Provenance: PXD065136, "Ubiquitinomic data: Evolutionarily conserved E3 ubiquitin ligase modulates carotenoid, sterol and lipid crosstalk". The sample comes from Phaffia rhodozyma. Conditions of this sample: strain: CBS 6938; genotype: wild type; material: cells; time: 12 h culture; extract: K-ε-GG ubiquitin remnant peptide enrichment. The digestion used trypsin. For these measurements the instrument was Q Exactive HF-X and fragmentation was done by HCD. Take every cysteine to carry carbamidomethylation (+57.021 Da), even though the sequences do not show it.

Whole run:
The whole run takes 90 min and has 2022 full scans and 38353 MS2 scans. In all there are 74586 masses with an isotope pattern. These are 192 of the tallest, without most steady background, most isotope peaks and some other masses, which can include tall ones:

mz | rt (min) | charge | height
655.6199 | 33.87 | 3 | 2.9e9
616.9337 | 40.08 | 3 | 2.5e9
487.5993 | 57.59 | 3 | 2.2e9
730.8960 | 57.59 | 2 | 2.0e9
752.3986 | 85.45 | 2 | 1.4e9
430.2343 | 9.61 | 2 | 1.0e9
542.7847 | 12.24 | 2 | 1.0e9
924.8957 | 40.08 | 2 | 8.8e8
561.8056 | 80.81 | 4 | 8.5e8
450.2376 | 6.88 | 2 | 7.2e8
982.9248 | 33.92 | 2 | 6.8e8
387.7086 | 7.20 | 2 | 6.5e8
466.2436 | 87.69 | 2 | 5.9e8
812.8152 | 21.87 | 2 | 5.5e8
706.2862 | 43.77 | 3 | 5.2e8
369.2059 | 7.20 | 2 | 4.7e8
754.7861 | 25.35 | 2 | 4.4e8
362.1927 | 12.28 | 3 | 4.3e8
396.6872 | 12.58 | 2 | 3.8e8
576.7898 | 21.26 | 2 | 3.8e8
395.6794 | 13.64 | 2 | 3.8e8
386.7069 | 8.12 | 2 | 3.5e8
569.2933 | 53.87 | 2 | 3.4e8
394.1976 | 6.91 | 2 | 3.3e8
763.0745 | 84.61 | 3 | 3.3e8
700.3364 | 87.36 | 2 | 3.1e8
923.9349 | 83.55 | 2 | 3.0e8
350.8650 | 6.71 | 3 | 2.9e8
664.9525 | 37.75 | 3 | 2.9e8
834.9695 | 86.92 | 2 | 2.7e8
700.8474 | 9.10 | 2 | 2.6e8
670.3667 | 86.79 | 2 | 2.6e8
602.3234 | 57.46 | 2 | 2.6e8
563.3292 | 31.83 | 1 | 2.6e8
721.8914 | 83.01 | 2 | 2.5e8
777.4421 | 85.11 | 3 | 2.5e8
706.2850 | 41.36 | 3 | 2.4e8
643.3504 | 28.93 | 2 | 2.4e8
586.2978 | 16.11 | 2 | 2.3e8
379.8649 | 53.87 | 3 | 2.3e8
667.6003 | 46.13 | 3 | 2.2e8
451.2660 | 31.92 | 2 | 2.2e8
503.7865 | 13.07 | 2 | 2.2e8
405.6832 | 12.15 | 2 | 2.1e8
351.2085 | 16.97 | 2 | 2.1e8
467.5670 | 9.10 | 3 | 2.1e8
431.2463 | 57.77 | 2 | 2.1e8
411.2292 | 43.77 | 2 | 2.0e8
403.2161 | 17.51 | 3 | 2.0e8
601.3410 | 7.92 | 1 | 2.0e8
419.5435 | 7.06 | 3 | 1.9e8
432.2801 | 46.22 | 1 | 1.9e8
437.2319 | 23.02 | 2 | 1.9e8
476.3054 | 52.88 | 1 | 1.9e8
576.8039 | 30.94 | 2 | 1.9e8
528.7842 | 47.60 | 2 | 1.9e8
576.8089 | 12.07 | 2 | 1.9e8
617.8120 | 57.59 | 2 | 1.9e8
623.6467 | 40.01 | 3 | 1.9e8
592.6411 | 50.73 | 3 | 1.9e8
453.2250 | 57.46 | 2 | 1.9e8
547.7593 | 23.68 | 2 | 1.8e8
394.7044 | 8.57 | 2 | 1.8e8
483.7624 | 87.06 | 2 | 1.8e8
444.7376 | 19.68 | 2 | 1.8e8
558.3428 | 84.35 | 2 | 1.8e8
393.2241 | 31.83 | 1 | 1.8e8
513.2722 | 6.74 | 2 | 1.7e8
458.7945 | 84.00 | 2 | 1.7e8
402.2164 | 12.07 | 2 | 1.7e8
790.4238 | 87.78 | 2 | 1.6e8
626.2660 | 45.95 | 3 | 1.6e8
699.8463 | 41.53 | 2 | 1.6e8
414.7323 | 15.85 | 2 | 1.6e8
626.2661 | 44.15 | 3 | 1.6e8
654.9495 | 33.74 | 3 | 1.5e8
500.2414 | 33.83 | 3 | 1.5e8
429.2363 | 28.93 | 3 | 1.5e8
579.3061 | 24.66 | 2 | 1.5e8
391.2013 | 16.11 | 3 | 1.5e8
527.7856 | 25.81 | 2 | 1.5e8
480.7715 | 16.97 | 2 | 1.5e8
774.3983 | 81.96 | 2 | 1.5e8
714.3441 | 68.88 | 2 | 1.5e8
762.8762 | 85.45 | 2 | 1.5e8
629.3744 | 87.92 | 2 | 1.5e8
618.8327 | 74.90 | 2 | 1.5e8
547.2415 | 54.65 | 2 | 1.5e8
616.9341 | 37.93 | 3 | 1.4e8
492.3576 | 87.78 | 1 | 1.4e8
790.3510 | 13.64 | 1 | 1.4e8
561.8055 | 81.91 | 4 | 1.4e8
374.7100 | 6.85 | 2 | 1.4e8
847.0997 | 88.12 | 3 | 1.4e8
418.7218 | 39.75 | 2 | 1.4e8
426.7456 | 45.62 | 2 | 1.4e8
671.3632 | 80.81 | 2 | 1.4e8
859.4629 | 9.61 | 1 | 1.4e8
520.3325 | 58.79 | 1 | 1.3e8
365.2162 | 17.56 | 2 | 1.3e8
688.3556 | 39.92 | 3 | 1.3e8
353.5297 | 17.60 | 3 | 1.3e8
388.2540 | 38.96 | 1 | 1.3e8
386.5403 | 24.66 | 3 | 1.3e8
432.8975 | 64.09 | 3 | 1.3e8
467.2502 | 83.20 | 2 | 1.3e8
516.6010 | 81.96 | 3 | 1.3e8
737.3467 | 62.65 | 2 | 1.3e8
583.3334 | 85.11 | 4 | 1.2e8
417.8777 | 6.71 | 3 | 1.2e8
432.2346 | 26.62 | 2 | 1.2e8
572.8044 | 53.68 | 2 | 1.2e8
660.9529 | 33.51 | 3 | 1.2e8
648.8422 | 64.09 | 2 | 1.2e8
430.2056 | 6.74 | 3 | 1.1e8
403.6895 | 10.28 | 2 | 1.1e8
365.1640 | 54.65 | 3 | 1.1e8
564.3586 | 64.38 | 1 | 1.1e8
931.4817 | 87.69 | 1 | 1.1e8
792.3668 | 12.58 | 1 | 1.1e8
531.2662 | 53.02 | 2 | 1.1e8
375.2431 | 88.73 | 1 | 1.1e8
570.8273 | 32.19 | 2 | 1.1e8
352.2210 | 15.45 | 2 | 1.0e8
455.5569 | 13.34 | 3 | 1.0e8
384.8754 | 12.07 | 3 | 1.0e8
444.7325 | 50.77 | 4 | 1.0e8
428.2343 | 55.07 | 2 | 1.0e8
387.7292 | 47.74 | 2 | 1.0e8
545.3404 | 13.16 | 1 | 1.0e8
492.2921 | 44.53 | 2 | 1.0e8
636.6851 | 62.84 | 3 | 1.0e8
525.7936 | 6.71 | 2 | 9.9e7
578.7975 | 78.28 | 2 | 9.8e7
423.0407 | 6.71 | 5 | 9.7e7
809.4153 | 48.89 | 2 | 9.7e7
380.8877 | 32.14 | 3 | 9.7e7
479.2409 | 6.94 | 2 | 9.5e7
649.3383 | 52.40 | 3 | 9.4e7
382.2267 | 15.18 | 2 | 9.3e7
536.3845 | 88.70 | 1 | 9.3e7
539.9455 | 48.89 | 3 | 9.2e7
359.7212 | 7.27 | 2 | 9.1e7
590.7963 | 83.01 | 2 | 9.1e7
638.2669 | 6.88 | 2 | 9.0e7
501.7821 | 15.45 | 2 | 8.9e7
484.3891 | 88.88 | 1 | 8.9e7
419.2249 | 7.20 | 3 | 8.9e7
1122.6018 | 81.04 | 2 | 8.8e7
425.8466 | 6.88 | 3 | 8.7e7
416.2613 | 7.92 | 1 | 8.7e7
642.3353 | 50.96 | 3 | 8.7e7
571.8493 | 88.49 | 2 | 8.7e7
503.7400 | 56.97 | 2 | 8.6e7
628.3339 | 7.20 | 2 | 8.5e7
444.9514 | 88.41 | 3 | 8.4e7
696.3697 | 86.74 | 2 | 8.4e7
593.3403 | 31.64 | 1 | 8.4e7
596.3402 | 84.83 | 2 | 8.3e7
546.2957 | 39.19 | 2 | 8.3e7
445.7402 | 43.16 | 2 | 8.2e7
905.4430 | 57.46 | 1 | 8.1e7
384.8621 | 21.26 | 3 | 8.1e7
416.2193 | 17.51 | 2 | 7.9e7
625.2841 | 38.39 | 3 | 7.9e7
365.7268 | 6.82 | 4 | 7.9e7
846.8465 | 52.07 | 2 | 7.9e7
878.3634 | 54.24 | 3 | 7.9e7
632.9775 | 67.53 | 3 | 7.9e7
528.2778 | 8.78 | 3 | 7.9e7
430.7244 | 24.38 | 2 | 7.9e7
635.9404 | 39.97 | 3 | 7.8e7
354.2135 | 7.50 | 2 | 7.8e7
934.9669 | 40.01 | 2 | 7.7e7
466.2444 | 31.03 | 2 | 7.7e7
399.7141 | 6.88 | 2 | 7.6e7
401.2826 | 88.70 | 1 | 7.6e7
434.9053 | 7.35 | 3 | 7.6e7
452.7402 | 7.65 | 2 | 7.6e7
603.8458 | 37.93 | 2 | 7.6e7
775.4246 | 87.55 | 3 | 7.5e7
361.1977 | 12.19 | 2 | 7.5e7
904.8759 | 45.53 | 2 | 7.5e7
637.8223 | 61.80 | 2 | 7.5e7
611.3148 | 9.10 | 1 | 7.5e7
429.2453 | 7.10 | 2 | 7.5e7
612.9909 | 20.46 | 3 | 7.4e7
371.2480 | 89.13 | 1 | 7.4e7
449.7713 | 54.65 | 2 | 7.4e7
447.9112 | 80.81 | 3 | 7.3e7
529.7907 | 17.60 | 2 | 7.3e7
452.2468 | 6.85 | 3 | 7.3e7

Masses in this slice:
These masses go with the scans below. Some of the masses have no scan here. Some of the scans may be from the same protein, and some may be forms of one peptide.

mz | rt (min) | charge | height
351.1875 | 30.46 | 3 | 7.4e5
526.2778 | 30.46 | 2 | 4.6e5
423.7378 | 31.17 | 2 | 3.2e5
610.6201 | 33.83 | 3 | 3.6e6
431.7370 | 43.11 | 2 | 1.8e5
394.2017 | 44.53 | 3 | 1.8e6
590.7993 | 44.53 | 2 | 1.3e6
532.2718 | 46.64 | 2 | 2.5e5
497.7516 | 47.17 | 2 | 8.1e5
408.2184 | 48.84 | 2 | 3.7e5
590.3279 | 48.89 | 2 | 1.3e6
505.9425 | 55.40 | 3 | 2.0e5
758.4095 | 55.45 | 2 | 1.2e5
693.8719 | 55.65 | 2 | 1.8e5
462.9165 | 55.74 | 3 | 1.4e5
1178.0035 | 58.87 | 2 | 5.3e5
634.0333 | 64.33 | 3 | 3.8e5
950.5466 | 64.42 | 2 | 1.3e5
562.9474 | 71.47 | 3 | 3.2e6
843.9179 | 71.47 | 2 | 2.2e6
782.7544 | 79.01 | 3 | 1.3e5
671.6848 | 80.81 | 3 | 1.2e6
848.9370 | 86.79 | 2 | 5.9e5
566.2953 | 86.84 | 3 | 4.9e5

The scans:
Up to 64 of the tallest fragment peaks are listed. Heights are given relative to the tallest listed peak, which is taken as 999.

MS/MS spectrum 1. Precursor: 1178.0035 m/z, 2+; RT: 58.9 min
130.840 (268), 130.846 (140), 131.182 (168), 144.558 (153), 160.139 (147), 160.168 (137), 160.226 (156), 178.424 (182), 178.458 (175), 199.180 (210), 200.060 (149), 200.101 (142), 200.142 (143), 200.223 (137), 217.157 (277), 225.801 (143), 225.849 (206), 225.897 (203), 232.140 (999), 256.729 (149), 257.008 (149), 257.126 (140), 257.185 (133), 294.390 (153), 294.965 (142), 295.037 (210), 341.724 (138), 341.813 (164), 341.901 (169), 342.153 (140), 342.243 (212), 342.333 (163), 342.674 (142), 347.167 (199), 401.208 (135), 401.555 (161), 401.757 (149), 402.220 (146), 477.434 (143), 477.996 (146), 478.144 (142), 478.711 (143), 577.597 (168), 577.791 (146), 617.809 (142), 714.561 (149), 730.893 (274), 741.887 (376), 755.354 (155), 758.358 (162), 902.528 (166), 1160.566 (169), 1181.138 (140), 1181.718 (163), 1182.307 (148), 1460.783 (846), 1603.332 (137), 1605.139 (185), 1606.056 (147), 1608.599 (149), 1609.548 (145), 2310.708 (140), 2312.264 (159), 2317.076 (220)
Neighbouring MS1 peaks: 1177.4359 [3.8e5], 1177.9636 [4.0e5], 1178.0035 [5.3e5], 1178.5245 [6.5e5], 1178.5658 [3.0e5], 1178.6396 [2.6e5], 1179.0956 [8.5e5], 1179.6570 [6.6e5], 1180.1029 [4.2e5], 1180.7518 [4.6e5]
Ion assignments: -
Top candidate: unidentified

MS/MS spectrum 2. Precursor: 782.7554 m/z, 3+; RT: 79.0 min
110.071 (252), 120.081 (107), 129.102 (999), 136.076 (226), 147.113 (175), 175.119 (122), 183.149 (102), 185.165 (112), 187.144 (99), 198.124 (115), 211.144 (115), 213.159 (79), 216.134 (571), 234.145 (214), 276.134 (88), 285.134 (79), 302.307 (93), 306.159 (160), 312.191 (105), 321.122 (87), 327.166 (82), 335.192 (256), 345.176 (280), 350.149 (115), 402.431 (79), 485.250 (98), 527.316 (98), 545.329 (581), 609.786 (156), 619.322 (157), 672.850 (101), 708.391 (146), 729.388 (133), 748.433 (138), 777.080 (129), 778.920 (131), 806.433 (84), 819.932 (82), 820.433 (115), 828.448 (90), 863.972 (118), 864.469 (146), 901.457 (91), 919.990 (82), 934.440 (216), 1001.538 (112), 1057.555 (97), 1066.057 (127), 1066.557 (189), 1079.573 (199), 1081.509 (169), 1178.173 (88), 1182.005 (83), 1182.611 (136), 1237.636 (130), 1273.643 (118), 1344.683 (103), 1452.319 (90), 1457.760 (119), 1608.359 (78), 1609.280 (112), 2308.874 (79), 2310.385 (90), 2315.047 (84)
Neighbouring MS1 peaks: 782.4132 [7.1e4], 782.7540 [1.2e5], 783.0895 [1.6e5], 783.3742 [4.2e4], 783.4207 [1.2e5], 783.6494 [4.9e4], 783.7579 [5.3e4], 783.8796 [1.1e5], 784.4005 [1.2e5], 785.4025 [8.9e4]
Ion assignments:
* 147.11 = y1
* 234.15 = y2
* 335.19 = y3
* 545.33 = y5
* 708.39 = y6
* 1079.57 = y10
* 1273.64 = y12
* 1344.68 = y13
* 672.85 = y13++
* 1457.76 = y14
* 729.39 = y14++
* 778.92 = y15++
* 828.45 = y16++
* 863.97 = y17++
* 1001.54 = y19++
* 1066.06 = y20++
* 216.13 = b2
* 345.18 = b3
* 819.93 = b16++
* 901.46 = b17++
* 129.10 = y1-H2O
* 527.32 = y5-H2O
* 1057.56 = y20-NH3++
* 198.12 = b2-H2O
* 327.17 = b3-H2O
* 777.08 = precursor-NH3+++
* 183.15 = int(PL-CO)
* 185.17 = int(VL-CO)
* 211.14 = int(PL)
* 213.16 = int(VL)
* 276.13 = int(FQ)
* 312.19 = int(PLT)
* 110.07 = imm(H)
* 120.08 = imm(F)
* 136.08 = imm(Y)
* 820.43 = b16++ 13C
* 864.47 = y17++ 13C
* 1066.56 = y20++ 13C
Top candidate: SKEFQAVVLAGHGSNLYPLTSK
Confidence in the match: firm, 99%

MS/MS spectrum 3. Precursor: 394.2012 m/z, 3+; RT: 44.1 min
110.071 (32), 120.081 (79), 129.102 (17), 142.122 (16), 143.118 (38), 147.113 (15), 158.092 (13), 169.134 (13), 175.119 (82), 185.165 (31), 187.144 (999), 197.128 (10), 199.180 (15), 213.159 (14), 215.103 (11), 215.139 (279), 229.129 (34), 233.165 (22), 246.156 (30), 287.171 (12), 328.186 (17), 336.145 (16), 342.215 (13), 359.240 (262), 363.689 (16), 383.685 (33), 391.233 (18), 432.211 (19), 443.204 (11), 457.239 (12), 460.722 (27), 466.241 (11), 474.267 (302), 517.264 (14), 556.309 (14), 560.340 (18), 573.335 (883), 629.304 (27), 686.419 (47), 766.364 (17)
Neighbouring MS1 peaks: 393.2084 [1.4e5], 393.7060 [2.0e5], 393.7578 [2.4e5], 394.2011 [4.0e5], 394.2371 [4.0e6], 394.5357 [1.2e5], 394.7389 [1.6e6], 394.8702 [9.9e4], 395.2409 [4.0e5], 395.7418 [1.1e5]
Ion assignments:
* 175.12 = y1
* 466.24 = y3
* 629.30 = y4
* 766.36 = y5
* 383.69 = y5++
* 432.21 = y6++
* 460.72 = y7++
* 517.26 = y8++
* 158.09 = y1-NH3
* 233.17 = a2
* 110.07 = imm(H)
* 120.08 = imm(F)
Top candidate: FLGPHYQYR
Confidence in the match: good, 90%
Looks chimeric with: TLVDIAR/2 at m/z 394.24, with b2 215.14, y2 246.16, y3 359.24, y4 474.27, y5 573.34, y6 686.42

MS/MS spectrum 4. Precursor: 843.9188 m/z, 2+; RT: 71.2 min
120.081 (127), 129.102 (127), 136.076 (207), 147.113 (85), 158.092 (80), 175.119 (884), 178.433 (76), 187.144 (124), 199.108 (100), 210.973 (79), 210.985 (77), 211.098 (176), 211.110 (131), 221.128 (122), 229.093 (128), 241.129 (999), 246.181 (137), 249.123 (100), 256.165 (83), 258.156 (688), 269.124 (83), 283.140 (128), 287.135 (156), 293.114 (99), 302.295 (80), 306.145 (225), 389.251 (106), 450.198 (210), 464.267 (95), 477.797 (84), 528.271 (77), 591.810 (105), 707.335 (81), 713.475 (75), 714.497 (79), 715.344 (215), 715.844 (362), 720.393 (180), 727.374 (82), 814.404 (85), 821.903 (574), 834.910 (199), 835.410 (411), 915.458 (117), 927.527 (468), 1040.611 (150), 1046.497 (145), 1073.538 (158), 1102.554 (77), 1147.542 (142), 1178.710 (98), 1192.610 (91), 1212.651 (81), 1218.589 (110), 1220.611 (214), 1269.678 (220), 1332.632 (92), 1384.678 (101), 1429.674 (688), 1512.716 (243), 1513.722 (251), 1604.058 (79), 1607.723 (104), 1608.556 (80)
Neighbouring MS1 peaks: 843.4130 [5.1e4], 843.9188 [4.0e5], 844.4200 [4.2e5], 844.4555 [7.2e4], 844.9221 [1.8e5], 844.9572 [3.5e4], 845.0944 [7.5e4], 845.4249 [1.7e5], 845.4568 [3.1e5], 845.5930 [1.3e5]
Ion assignments:
* 175.12 = y1
* 727.37 = y5
* 814.40 = y6
* 915.46 = y7
* 1046.50 = y8
* 1147.54 = y9
* 1218.59 = y10
* 1332.63 = y11
* 1429.67 = y12
* 715.34 = y12++
* 258.16 = b2
* 1073.54 = b10
* 1220.61 = b11
* 1512.72 = b13
* 158.09 = y1-NH3
* 287.14 = y2-NH3
* 450.20 = y3-NH3
* 241.13 = b2-NH3
* 528.27 = b10-H2O++
* 1192.61 = a11
* 834.91 = precursor-H2O++
* 835.41 = precursor-NH3++
* 283.14 = int(PNA)
* 293.11 = int(YE)
* 120.08 = imm(F)
* 136.08 = imm(Y)
* 715.84 = y12++ 13C
* 1513.72 = b13 13C
Top candidate: TRPNATMTSLFYER
Confidence in the match: firm, 99%

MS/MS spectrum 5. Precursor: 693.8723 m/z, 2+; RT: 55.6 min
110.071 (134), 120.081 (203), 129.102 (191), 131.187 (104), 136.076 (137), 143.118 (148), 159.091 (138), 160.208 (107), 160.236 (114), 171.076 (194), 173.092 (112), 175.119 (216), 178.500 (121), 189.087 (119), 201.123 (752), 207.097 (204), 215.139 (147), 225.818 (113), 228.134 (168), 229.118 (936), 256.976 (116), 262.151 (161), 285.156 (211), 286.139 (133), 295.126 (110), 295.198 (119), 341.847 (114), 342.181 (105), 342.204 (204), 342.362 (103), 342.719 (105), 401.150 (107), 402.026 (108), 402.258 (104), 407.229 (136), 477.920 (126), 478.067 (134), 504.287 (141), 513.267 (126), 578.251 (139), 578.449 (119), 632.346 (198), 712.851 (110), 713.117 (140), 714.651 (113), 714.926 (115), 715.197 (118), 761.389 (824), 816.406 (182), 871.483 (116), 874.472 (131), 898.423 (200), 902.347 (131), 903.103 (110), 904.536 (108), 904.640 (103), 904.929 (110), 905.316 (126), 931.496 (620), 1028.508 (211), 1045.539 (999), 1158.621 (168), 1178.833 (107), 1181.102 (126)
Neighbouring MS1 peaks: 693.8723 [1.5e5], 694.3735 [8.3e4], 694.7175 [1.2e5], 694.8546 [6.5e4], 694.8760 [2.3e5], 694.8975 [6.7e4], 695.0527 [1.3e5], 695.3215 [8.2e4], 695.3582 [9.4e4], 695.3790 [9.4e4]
Ion assignments:
* 175.12 = y1
* 262.15 = y2
* 504.29 = y3
* 632.35 = y4
* 761.39 = y5
* 874.47 = y6
* 931.50 = y7
* 1045.54 = y8
* 1158.62 = y9
* 229.12 = b2
* 342.20 = b3
* 513.27 = b5
* 1028.51 = y8-NH3
* 201.12 = a2
* 228.13 = int(IN)
* 285.16 = int(ING)
Top candidate: DLINGIEQK[GG]SR
Confidence in the match: firm, 99%

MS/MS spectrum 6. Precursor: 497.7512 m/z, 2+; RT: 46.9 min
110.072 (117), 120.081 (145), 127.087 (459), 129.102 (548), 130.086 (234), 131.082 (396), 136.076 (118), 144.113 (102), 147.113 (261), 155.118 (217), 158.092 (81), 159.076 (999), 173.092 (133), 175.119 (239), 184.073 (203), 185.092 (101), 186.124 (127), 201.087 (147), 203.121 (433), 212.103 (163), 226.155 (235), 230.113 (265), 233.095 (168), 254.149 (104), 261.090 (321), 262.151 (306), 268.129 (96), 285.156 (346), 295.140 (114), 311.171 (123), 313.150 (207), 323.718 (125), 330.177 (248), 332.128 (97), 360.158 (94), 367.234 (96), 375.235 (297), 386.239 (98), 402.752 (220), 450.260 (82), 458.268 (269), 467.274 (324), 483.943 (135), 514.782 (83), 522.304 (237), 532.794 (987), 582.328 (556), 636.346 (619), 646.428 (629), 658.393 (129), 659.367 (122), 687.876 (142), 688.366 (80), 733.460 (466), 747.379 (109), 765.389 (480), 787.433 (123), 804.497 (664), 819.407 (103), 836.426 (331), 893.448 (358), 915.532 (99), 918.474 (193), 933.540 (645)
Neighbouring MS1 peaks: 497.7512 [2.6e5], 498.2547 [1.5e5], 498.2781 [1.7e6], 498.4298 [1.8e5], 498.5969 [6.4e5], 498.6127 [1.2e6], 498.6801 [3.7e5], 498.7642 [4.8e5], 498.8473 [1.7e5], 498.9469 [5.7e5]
Ion assignments:
* 175.12 = y1
* 262.15 = y2
* 375.24 = y3
* 522.30 = y4
* 636.35 = y5
* 765.39 = y6
* 836.43 = y7
* 893.45 = y8
* 159.08 = b2
* 230.11 = b3
* 158.09 = y1-NH3
* 747.38 = y6-H2O
* 819.41 = y7-NH3
* 212.10 = b3-H2O
* 131.08 = a2
* 120.08 = imm(F)
Top candidate: TGAENFLSR
Confidence in the match: firm, 99%

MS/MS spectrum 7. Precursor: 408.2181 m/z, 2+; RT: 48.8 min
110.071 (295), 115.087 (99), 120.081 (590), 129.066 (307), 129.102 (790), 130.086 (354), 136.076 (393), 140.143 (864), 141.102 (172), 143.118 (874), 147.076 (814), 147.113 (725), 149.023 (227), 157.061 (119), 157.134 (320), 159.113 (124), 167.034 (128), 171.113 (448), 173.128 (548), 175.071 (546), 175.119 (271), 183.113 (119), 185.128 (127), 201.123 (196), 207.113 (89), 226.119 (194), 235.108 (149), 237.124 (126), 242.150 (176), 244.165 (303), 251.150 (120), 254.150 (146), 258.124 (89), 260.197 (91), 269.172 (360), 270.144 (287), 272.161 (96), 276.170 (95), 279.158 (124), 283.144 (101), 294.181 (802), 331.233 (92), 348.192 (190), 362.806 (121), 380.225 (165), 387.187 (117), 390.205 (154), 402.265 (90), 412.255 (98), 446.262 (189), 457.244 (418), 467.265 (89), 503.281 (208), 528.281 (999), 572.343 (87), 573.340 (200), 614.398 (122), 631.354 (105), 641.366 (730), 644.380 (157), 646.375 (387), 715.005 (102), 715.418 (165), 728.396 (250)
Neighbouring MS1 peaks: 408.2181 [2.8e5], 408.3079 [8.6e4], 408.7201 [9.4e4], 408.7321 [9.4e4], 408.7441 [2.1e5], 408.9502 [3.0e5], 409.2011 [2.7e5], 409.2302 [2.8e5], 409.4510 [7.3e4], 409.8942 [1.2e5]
Ion assignments:
* 147.11 = y1
* 294.18 = y2
* 457.24 = y3
* 528.28 = y4
* 641.37 = y5
* 728.40 = y6
* 175.07 = b2
* 129.10 = y1-H2O
* 130.09 = y1-NH3
* 276.17 = y2-H2O
* 157.06 = b2-H2O
* 270.14 = b3-H2O
* 147.08 = a2
* 254.15 = int(SLA-H2O)
* 272.16 = int(SLA)
* 348.19 = int(LAY)
* 120.08 = imm(F)
* 136.08 = imm(Y)
Top candidate: SSLAYFK
Confidence in the match: firm, 99%

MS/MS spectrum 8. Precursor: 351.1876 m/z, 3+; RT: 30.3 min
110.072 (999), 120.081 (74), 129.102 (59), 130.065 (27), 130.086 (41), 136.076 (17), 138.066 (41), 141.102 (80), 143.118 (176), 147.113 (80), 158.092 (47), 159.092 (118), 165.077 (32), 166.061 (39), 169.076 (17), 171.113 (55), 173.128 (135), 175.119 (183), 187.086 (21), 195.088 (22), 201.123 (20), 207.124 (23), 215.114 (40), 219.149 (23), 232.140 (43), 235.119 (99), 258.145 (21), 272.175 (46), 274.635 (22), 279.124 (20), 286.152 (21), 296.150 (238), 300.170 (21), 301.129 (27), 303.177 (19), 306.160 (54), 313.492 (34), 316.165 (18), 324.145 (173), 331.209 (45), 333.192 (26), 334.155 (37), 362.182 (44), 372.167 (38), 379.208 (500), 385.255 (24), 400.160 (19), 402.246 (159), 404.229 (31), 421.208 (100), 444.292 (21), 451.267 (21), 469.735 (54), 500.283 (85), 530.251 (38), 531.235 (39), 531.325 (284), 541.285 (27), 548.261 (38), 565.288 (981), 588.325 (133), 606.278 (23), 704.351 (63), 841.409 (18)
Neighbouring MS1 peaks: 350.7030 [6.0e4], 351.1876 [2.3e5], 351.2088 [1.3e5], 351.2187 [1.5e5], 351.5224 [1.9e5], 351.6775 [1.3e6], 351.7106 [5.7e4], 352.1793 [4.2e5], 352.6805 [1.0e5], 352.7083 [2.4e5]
Ion assignments:
* 147.11 = y1
* 333.19 = y2
* 404.23 = y3
* 541.29 = y4
* 704.35 = y5
* 841.41 = y6
* 421.21 = y6++
* 469.74 = y7++
* 313.49 = y7+++
* 129.10 = y1-H2O
* 130.09 = y1-NH3
* 316.17 = y2-NH3
* 372.17 = int(YHA)
* 606.28 = int(PHYHA)
* 110.07 = imm(H)
* 136.08 = imm(Y)
* 159.09 = imm(W)
Top candidate: IPHYHAWK
Confidence in the match: firm, 99%

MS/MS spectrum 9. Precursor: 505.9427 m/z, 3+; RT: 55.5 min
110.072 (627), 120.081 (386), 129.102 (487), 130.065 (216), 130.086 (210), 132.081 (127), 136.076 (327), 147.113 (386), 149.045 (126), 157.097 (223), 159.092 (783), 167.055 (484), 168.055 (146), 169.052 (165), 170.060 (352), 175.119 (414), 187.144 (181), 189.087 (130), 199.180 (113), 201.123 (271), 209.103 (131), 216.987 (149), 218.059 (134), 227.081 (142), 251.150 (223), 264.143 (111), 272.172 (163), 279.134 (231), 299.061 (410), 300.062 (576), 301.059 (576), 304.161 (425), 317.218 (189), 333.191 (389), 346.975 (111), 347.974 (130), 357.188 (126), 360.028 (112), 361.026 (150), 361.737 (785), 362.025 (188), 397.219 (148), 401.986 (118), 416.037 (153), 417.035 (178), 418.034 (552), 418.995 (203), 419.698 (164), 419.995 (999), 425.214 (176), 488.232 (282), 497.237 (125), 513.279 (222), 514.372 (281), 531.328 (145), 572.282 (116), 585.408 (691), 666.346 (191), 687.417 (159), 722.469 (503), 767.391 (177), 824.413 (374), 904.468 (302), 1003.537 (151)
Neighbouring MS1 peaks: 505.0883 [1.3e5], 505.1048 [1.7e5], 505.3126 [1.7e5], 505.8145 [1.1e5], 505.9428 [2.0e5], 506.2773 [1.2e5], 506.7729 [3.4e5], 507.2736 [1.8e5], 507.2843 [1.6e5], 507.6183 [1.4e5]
Ion assignments:
* 147.11 = y1
* 333.19 = y2
* 531.33 = y4
* 687.42 = y6
* 904.47 = y8
* 1003.54 = y9
* 157.10 = b2
* 513.28 = b5
* 130.09 = y1-NH3
* 129.10 = a2
* 159.09 = imm(W)
Top candidate: VGGGK[GG]VGCGVVVWK
Confidence in the match: firm, 99%
Looks chimeric with: SSIHALLLR/2 at m/z 505.31, with y1 175.12, b4 425.21, y4 514.37, y5 585.41, y6 722.47

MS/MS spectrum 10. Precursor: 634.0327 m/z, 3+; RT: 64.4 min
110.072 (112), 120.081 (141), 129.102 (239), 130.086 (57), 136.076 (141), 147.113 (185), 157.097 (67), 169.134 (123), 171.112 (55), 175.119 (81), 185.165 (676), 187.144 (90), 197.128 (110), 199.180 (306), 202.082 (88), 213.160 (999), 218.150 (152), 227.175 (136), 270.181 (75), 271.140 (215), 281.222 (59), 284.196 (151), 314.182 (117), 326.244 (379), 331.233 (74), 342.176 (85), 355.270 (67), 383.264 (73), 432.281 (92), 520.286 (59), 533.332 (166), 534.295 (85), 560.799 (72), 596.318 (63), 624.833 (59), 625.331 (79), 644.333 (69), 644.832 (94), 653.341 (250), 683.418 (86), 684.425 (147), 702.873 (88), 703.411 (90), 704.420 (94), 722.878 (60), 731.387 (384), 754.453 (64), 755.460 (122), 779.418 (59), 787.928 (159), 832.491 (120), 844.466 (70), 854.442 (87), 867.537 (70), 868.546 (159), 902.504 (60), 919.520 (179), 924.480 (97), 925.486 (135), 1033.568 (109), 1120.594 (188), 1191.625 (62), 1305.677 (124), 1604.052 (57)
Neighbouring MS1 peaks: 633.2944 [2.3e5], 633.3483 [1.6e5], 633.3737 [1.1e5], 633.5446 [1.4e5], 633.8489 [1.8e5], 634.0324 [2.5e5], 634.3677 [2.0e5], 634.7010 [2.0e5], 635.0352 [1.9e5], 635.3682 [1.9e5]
Ion assignments:
* 147.11 = y1
* 218.15 = y2
* 331.23 = y3
* 432.28 = y4
* 533.33 = y5
* 832.49 = y7
* 919.52 = y8
* 1033.57 = y9
* 1120.59 = y10
* 560.80 = y10++
* 1191.63 = y11
* 596.32 = y11++
* 624.83 = y12++
* 1305.68 = y13
* 653.34 = y13++
* 702.87 = y14++
* 731.39 = y15++
* 787.93 = y16++
* 844.47 = y17++
* 213.16 = b2
* 326.24 = b3
* 867.54 = b10
* 129.10 = y1-H2O
* 130.09 = y1-NH3
* 644.33 = y13-H2O++
* 644.83 = y13-NH3++
* 722.88 = y15-NH3++
* 779.42 = y16-NH3++
* 185.17 = a2
* 157.10 = int(GV)
* 171.11 = int(IG)
* 199.18 = int(LL-CO)
* 202.08 = int(SN)
* 227.18 = int(LL)
* 270.18 = int(IGV)
* 271.14 = int(GVGG)
* 284.20 = int(LIG)
* 383.26 = int(LIGV)
* 625.33 = y12++ 13C
Top candidate: VLLIGVGGASNSGK[GG]TTLAK
Confidence in the match: firm, 99%

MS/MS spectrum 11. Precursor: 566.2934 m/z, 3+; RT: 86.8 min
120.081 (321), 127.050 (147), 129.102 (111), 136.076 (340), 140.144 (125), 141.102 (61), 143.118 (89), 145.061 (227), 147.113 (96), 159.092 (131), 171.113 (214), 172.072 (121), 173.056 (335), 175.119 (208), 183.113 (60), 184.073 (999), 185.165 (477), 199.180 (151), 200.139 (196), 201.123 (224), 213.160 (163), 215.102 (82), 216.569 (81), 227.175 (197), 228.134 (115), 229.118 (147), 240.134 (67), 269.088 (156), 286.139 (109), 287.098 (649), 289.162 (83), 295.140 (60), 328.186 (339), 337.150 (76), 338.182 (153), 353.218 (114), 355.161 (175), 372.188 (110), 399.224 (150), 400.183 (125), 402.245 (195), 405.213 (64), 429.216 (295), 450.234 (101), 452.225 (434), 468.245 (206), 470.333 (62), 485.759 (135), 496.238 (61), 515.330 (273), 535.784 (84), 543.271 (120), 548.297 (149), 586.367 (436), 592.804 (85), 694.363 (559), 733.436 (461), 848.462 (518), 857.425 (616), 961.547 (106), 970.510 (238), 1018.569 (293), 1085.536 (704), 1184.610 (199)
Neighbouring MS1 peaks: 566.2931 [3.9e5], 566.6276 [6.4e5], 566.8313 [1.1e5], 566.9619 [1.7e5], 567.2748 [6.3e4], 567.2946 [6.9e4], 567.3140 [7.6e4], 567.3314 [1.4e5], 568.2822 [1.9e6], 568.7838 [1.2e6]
Ion assignments:
* 175.12 = y1
* 338.18 = y2
* 452.23 = y3
* 694.36 = y4
* 857.43 = y5
* 429.22 = y5++
* 970.51 = y6
* 485.76 = y6++
* 1085.54 = y7
* 543.27 = y7++
* 1184.61 = y8
* 592.80 = y8++
* 173.06 = b2
* 287.10 = b3
* 400.18 = b4
* 269.09 = b3-H2O
* 496.24 = b5-NH3
* 145.06 = a2
* 372.19 = a4
* 328.19 = int(LVD)
* 136.08 = imm(Y)
Top candidate: DGNILVDLYK[GG]NYR
Confidence in the match: firm, 99%

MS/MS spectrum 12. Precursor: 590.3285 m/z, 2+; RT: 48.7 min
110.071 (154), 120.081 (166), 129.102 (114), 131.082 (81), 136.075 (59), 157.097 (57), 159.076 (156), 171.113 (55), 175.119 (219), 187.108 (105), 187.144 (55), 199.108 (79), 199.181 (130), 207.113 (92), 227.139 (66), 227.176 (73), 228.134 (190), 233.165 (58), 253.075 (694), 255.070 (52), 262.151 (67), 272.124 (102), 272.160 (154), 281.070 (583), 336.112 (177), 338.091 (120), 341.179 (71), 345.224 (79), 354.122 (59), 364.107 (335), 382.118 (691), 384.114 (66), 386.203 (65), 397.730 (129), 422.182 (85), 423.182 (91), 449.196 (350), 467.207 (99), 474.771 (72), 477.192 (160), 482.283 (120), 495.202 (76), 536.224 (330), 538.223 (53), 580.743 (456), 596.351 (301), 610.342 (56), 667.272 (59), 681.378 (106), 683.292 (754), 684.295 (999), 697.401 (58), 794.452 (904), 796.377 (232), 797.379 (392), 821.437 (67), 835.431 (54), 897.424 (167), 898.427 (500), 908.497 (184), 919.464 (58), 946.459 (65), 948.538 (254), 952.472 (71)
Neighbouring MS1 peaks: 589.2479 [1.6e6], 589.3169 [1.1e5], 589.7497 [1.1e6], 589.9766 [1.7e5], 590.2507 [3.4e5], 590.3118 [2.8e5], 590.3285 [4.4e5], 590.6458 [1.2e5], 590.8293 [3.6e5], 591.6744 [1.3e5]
Ion assignments:
* 175.12 = y1
* 596.35 = y5
* 697.40 = y6
* 794.45 = y7
* 397.73 = y7++
* 908.50 = y8
* 159.08 = b2
* 272.16 = b3
* 386.20 = b4
* 131.08 = a2
Top candidate: SALNPTPNPLR
Confidence in the match: firm, 99%
Looks chimeric with: VGDFGDKTPGLAQHGIR/3 at m/z 589.98, with b2 157.10, b3 272.12, y3 345.22, y4 482.28, y5 610.34, y6 681.38, y9 948.54

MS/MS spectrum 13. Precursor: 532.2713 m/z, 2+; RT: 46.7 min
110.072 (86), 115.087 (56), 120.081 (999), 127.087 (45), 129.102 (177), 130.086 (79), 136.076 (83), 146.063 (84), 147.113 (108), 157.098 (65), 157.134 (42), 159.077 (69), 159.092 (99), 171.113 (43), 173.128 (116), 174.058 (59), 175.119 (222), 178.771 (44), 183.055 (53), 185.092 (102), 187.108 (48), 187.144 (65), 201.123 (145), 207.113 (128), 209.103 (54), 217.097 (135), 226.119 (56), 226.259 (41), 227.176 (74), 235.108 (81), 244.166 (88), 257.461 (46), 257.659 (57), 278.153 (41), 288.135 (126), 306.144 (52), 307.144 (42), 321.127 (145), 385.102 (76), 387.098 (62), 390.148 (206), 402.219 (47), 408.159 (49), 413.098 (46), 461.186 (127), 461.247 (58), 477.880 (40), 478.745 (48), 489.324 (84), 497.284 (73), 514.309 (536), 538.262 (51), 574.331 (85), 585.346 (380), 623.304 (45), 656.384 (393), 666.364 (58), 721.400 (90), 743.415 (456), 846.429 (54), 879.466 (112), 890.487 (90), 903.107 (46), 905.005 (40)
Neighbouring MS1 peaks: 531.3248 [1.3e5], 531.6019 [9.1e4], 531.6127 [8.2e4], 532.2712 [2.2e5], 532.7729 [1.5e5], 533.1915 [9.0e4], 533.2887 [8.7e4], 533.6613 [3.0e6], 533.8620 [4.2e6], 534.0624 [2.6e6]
Ion assignments:
* 175.12 = y1
* 514.31 = y3
* 585.35 = y4
* 656.38 = y5
* 743.42 = y6
* 890.49 = y7
* 174.06 = b1
* 321.13 = b2
* 408.16 = b3
* 497.28 = y3-NH3
* 390.15 = b3-H2O
* 461.19 = b4-H2O
* 146.06 = a1
* 159.08 = int(SA)
* 207.11 = int(FS-CO)
* 217.10 = int(FS-H2O)
* 235.11 = int(FS)
* 288.14 = int(FSA-H2O)
* 306.14 = int(FSA)
* 120.08 = imm(F)
Top candidate: [Acetyl]-MFSAAPK[GG]R
Confidence in the match: firm, 99%

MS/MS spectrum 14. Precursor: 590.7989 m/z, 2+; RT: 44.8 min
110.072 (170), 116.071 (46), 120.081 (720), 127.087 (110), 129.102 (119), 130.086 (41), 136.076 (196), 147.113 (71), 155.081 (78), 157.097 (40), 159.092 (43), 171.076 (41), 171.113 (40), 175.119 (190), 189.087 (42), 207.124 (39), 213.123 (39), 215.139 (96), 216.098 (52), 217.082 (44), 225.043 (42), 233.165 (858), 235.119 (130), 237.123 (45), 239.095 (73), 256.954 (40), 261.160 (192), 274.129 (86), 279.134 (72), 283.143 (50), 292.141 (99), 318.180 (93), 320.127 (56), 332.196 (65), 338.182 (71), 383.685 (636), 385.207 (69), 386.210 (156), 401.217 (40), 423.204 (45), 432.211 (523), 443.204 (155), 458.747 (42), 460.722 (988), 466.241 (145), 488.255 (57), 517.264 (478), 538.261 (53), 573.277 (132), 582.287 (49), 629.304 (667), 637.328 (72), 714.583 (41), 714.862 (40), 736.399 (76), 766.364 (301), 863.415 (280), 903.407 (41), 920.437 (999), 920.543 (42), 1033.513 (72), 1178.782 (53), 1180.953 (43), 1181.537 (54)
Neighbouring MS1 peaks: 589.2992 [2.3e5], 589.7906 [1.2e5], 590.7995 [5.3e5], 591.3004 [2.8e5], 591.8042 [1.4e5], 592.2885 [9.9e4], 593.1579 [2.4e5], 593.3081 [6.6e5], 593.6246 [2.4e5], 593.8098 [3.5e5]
Same neutral mass as scan 3, at another charge. Recurring here: that scan's y1, y3, y4, y5, y5++, y6++, y7++ and y8++.
Ion assignments:
* 175.12 = y1
* 338.18 = y2
* 466.24 = y3
* 629.30 = y4
* 766.36 = y5
* 383.69 = y5++
* 863.42 = y6
* 432.21 = y6++
* 920.44 = y7
* 460.72 = y7++
* 1033.51 = y8
* 517.26 = y8++
* 261.16 = b2
* 318.18 = b3
* 903.41 = y7-NH3
* 233.17 = a2
* 582.29 = precursor-NH3++
* 127.09 = int(GP-CO)
* 155.08 = int(GP)
* 171.11 = int(LG)
* 207.12 = int(PH-CO)
* 235.12 = int(PH)
* 292.14 = int(GPH)
* 110.07 = imm(H)
* 120.08 = imm(F)
* 136.08 = imm(Y)
Top candidate: FLGPHYQYR
Confidence in the match: firm, 99%

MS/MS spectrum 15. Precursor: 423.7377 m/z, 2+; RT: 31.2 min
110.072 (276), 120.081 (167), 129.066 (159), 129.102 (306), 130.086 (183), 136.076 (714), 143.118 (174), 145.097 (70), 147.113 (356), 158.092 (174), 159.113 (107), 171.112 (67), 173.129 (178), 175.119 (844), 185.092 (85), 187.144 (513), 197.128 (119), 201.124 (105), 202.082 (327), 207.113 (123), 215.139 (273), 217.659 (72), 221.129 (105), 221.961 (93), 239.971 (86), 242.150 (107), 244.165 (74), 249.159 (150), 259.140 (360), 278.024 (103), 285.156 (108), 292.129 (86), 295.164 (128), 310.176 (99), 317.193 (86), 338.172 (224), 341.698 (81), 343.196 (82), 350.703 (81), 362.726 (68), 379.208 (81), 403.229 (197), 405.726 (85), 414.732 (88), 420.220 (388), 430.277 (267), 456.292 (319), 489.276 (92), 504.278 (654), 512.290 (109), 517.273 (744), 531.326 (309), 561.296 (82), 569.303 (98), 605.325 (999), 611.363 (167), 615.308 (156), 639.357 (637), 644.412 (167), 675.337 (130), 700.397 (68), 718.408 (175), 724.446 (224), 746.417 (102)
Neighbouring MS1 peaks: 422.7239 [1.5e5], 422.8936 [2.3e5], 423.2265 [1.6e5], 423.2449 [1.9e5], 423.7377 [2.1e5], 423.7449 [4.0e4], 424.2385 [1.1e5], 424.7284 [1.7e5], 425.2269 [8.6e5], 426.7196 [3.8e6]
Ion assignments:
* 175.12 = y1
* 403.23 = y3
* 504.28 = y4
* 605.33 = y5
* 718.41 = y6
* 129.07 = b2
* 242.15 = b3
* 343.20 = b4
* 158.09 = y1-NH3
* 700.40 = y6-H2O
* 350.70 = y6-H2O++
* 414.73 = precursor-H2O++
Top candidate: GALTTIDR
Confidence in the match: firm, 99%

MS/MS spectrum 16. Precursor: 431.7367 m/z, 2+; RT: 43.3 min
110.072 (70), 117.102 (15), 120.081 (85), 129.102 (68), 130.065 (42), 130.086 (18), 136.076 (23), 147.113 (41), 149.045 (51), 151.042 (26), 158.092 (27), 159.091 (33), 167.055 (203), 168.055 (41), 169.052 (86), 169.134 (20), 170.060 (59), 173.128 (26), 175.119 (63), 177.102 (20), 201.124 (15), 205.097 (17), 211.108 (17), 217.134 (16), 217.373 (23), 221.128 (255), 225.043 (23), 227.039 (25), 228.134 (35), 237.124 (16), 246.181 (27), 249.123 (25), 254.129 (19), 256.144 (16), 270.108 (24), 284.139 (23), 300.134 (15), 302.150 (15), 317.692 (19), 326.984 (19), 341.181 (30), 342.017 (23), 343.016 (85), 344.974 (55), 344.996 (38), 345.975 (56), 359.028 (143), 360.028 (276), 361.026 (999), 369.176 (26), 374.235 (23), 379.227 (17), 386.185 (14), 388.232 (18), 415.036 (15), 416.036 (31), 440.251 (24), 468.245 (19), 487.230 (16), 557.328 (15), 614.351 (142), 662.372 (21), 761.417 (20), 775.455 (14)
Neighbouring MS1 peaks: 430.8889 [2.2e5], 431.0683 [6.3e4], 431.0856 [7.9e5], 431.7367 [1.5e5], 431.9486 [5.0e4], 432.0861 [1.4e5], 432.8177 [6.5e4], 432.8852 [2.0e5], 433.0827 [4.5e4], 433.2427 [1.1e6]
Ion assignments: -
Top candidate: no peptide assigned

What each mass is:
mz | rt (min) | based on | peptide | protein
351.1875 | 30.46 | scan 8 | IPHYHAWK | Delta 12 fatty acid desaturase (A0A0F7STI1)
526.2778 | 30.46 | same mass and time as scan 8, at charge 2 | IPHYHAWK | Delta 12 fatty acid desaturase (A0A0F7STI1)
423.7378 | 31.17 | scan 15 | GALTTIDR | Delta 12 fatty acid desaturase (A0A0F7STI1)
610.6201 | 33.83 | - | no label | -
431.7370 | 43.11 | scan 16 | no label | -
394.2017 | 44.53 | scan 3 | FLGPHYQYR | Delta 12 fatty acid desaturase (A0A0F7STI1)
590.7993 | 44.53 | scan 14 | FLGPHYQYR | Delta 12 fatty acid desaturase (A0A0F7STI1)
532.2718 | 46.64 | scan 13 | [Acetyl]-MFSAAPK[GG]R | Translation initiation factor eIF2B subunit gamma (A0A0F7SZ34)
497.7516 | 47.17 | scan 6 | TGAENFLSR | p-loop containing nucleoside triphosphate hydrolase protein (A0A0F7SIL6)
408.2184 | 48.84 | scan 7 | SSLAYFK | p-loop containing nucleoside triphosphate hydrolase protein (A0A0F7SIL6)
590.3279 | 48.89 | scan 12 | SALNPTPNPLR | Translation initiation factor eIF2B subunit gamma (A0A0F7SZ34)
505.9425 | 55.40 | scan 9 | VGGGK[GG]VGCGVVVWK | Translation initiation factor eIF2B subunit gamma (A0A0F7SZ34)
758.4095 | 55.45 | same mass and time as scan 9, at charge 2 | VGGGK[GG]VGCGVVVWK | Translation initiation factor eIF2B subunit gamma (A0A0F7SZ34)
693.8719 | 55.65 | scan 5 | DLINGIEQK[GG]SR | p-loop containing nucleoside triphosphate hydrolase protein (A0A0F7SIL6)
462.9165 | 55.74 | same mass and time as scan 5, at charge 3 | DLINGIEQK[GG]SR | p-loop containing nucleoside triphosphate hydrolase protein (A0A0F7SIL6)
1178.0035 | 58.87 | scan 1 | no label | -
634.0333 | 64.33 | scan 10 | VLLIGVGGASNSGK[GG]TTLAK | p-loop containing nucleoside triphosphate hydrolase protein (A0A0F7SIL6)
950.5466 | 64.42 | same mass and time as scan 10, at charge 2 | VLLIGVGGASNSGK[GG]TTLAK | p-loop containing nucleoside triphosphate hydrolase protein (A0A0F7SIL6)
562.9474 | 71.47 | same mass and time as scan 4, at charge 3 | TRPNATMTSLFYER | Translation initiation factor eIF2B subunit gamma (A0A0F7SZ34)
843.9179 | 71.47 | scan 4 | TRPNATMTSLFYER | Translation initiation factor eIF2B subunit gamma (A0A0F7SZ34)
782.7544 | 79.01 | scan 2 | SKEFQAVVLAGHGSNLYPLTSK | Translation initiation factor eIF2B subunit gamma (A0A0F7SZ34)
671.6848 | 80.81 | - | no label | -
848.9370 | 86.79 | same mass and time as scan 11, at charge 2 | DGNILVDLYK[GG]NYR | Delta 12 fatty acid desaturase (A0A0F7STI1)
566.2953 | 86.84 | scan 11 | DGNILVDLYK[GG]NYR | Delta 12 fatty acid desaturase (A0A0F7STI1)

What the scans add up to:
- Scans 2, 4, 9, 12 and 13: 5 peptides of Translation initiation factor eIF2B subunit gamma (A0A0F7SZ34, Phaffia rhodozyma). These scans cover residues 1-30, 175-188, 290-300 and 369-382 of its 528 residues.
- Scans 3, 8, 11, 14 and 15: 4 peptides of Delta 12 fatty acid desaturase (A0A0F7STI1, Phaffia rhodozyma). These scans cover residues 330-337, 364-371 and 379-400 of its 446 residues.
- Scans 5, 6, 7 and 10: 4 peptides of p-loop containing nucleoside triphosphate hydrolase protein (A0A0F7SIL6, Phaffia rhodozyma). These scans cover residues 13-31, 81-87, 120-130 and 276-284 of its 286 residues.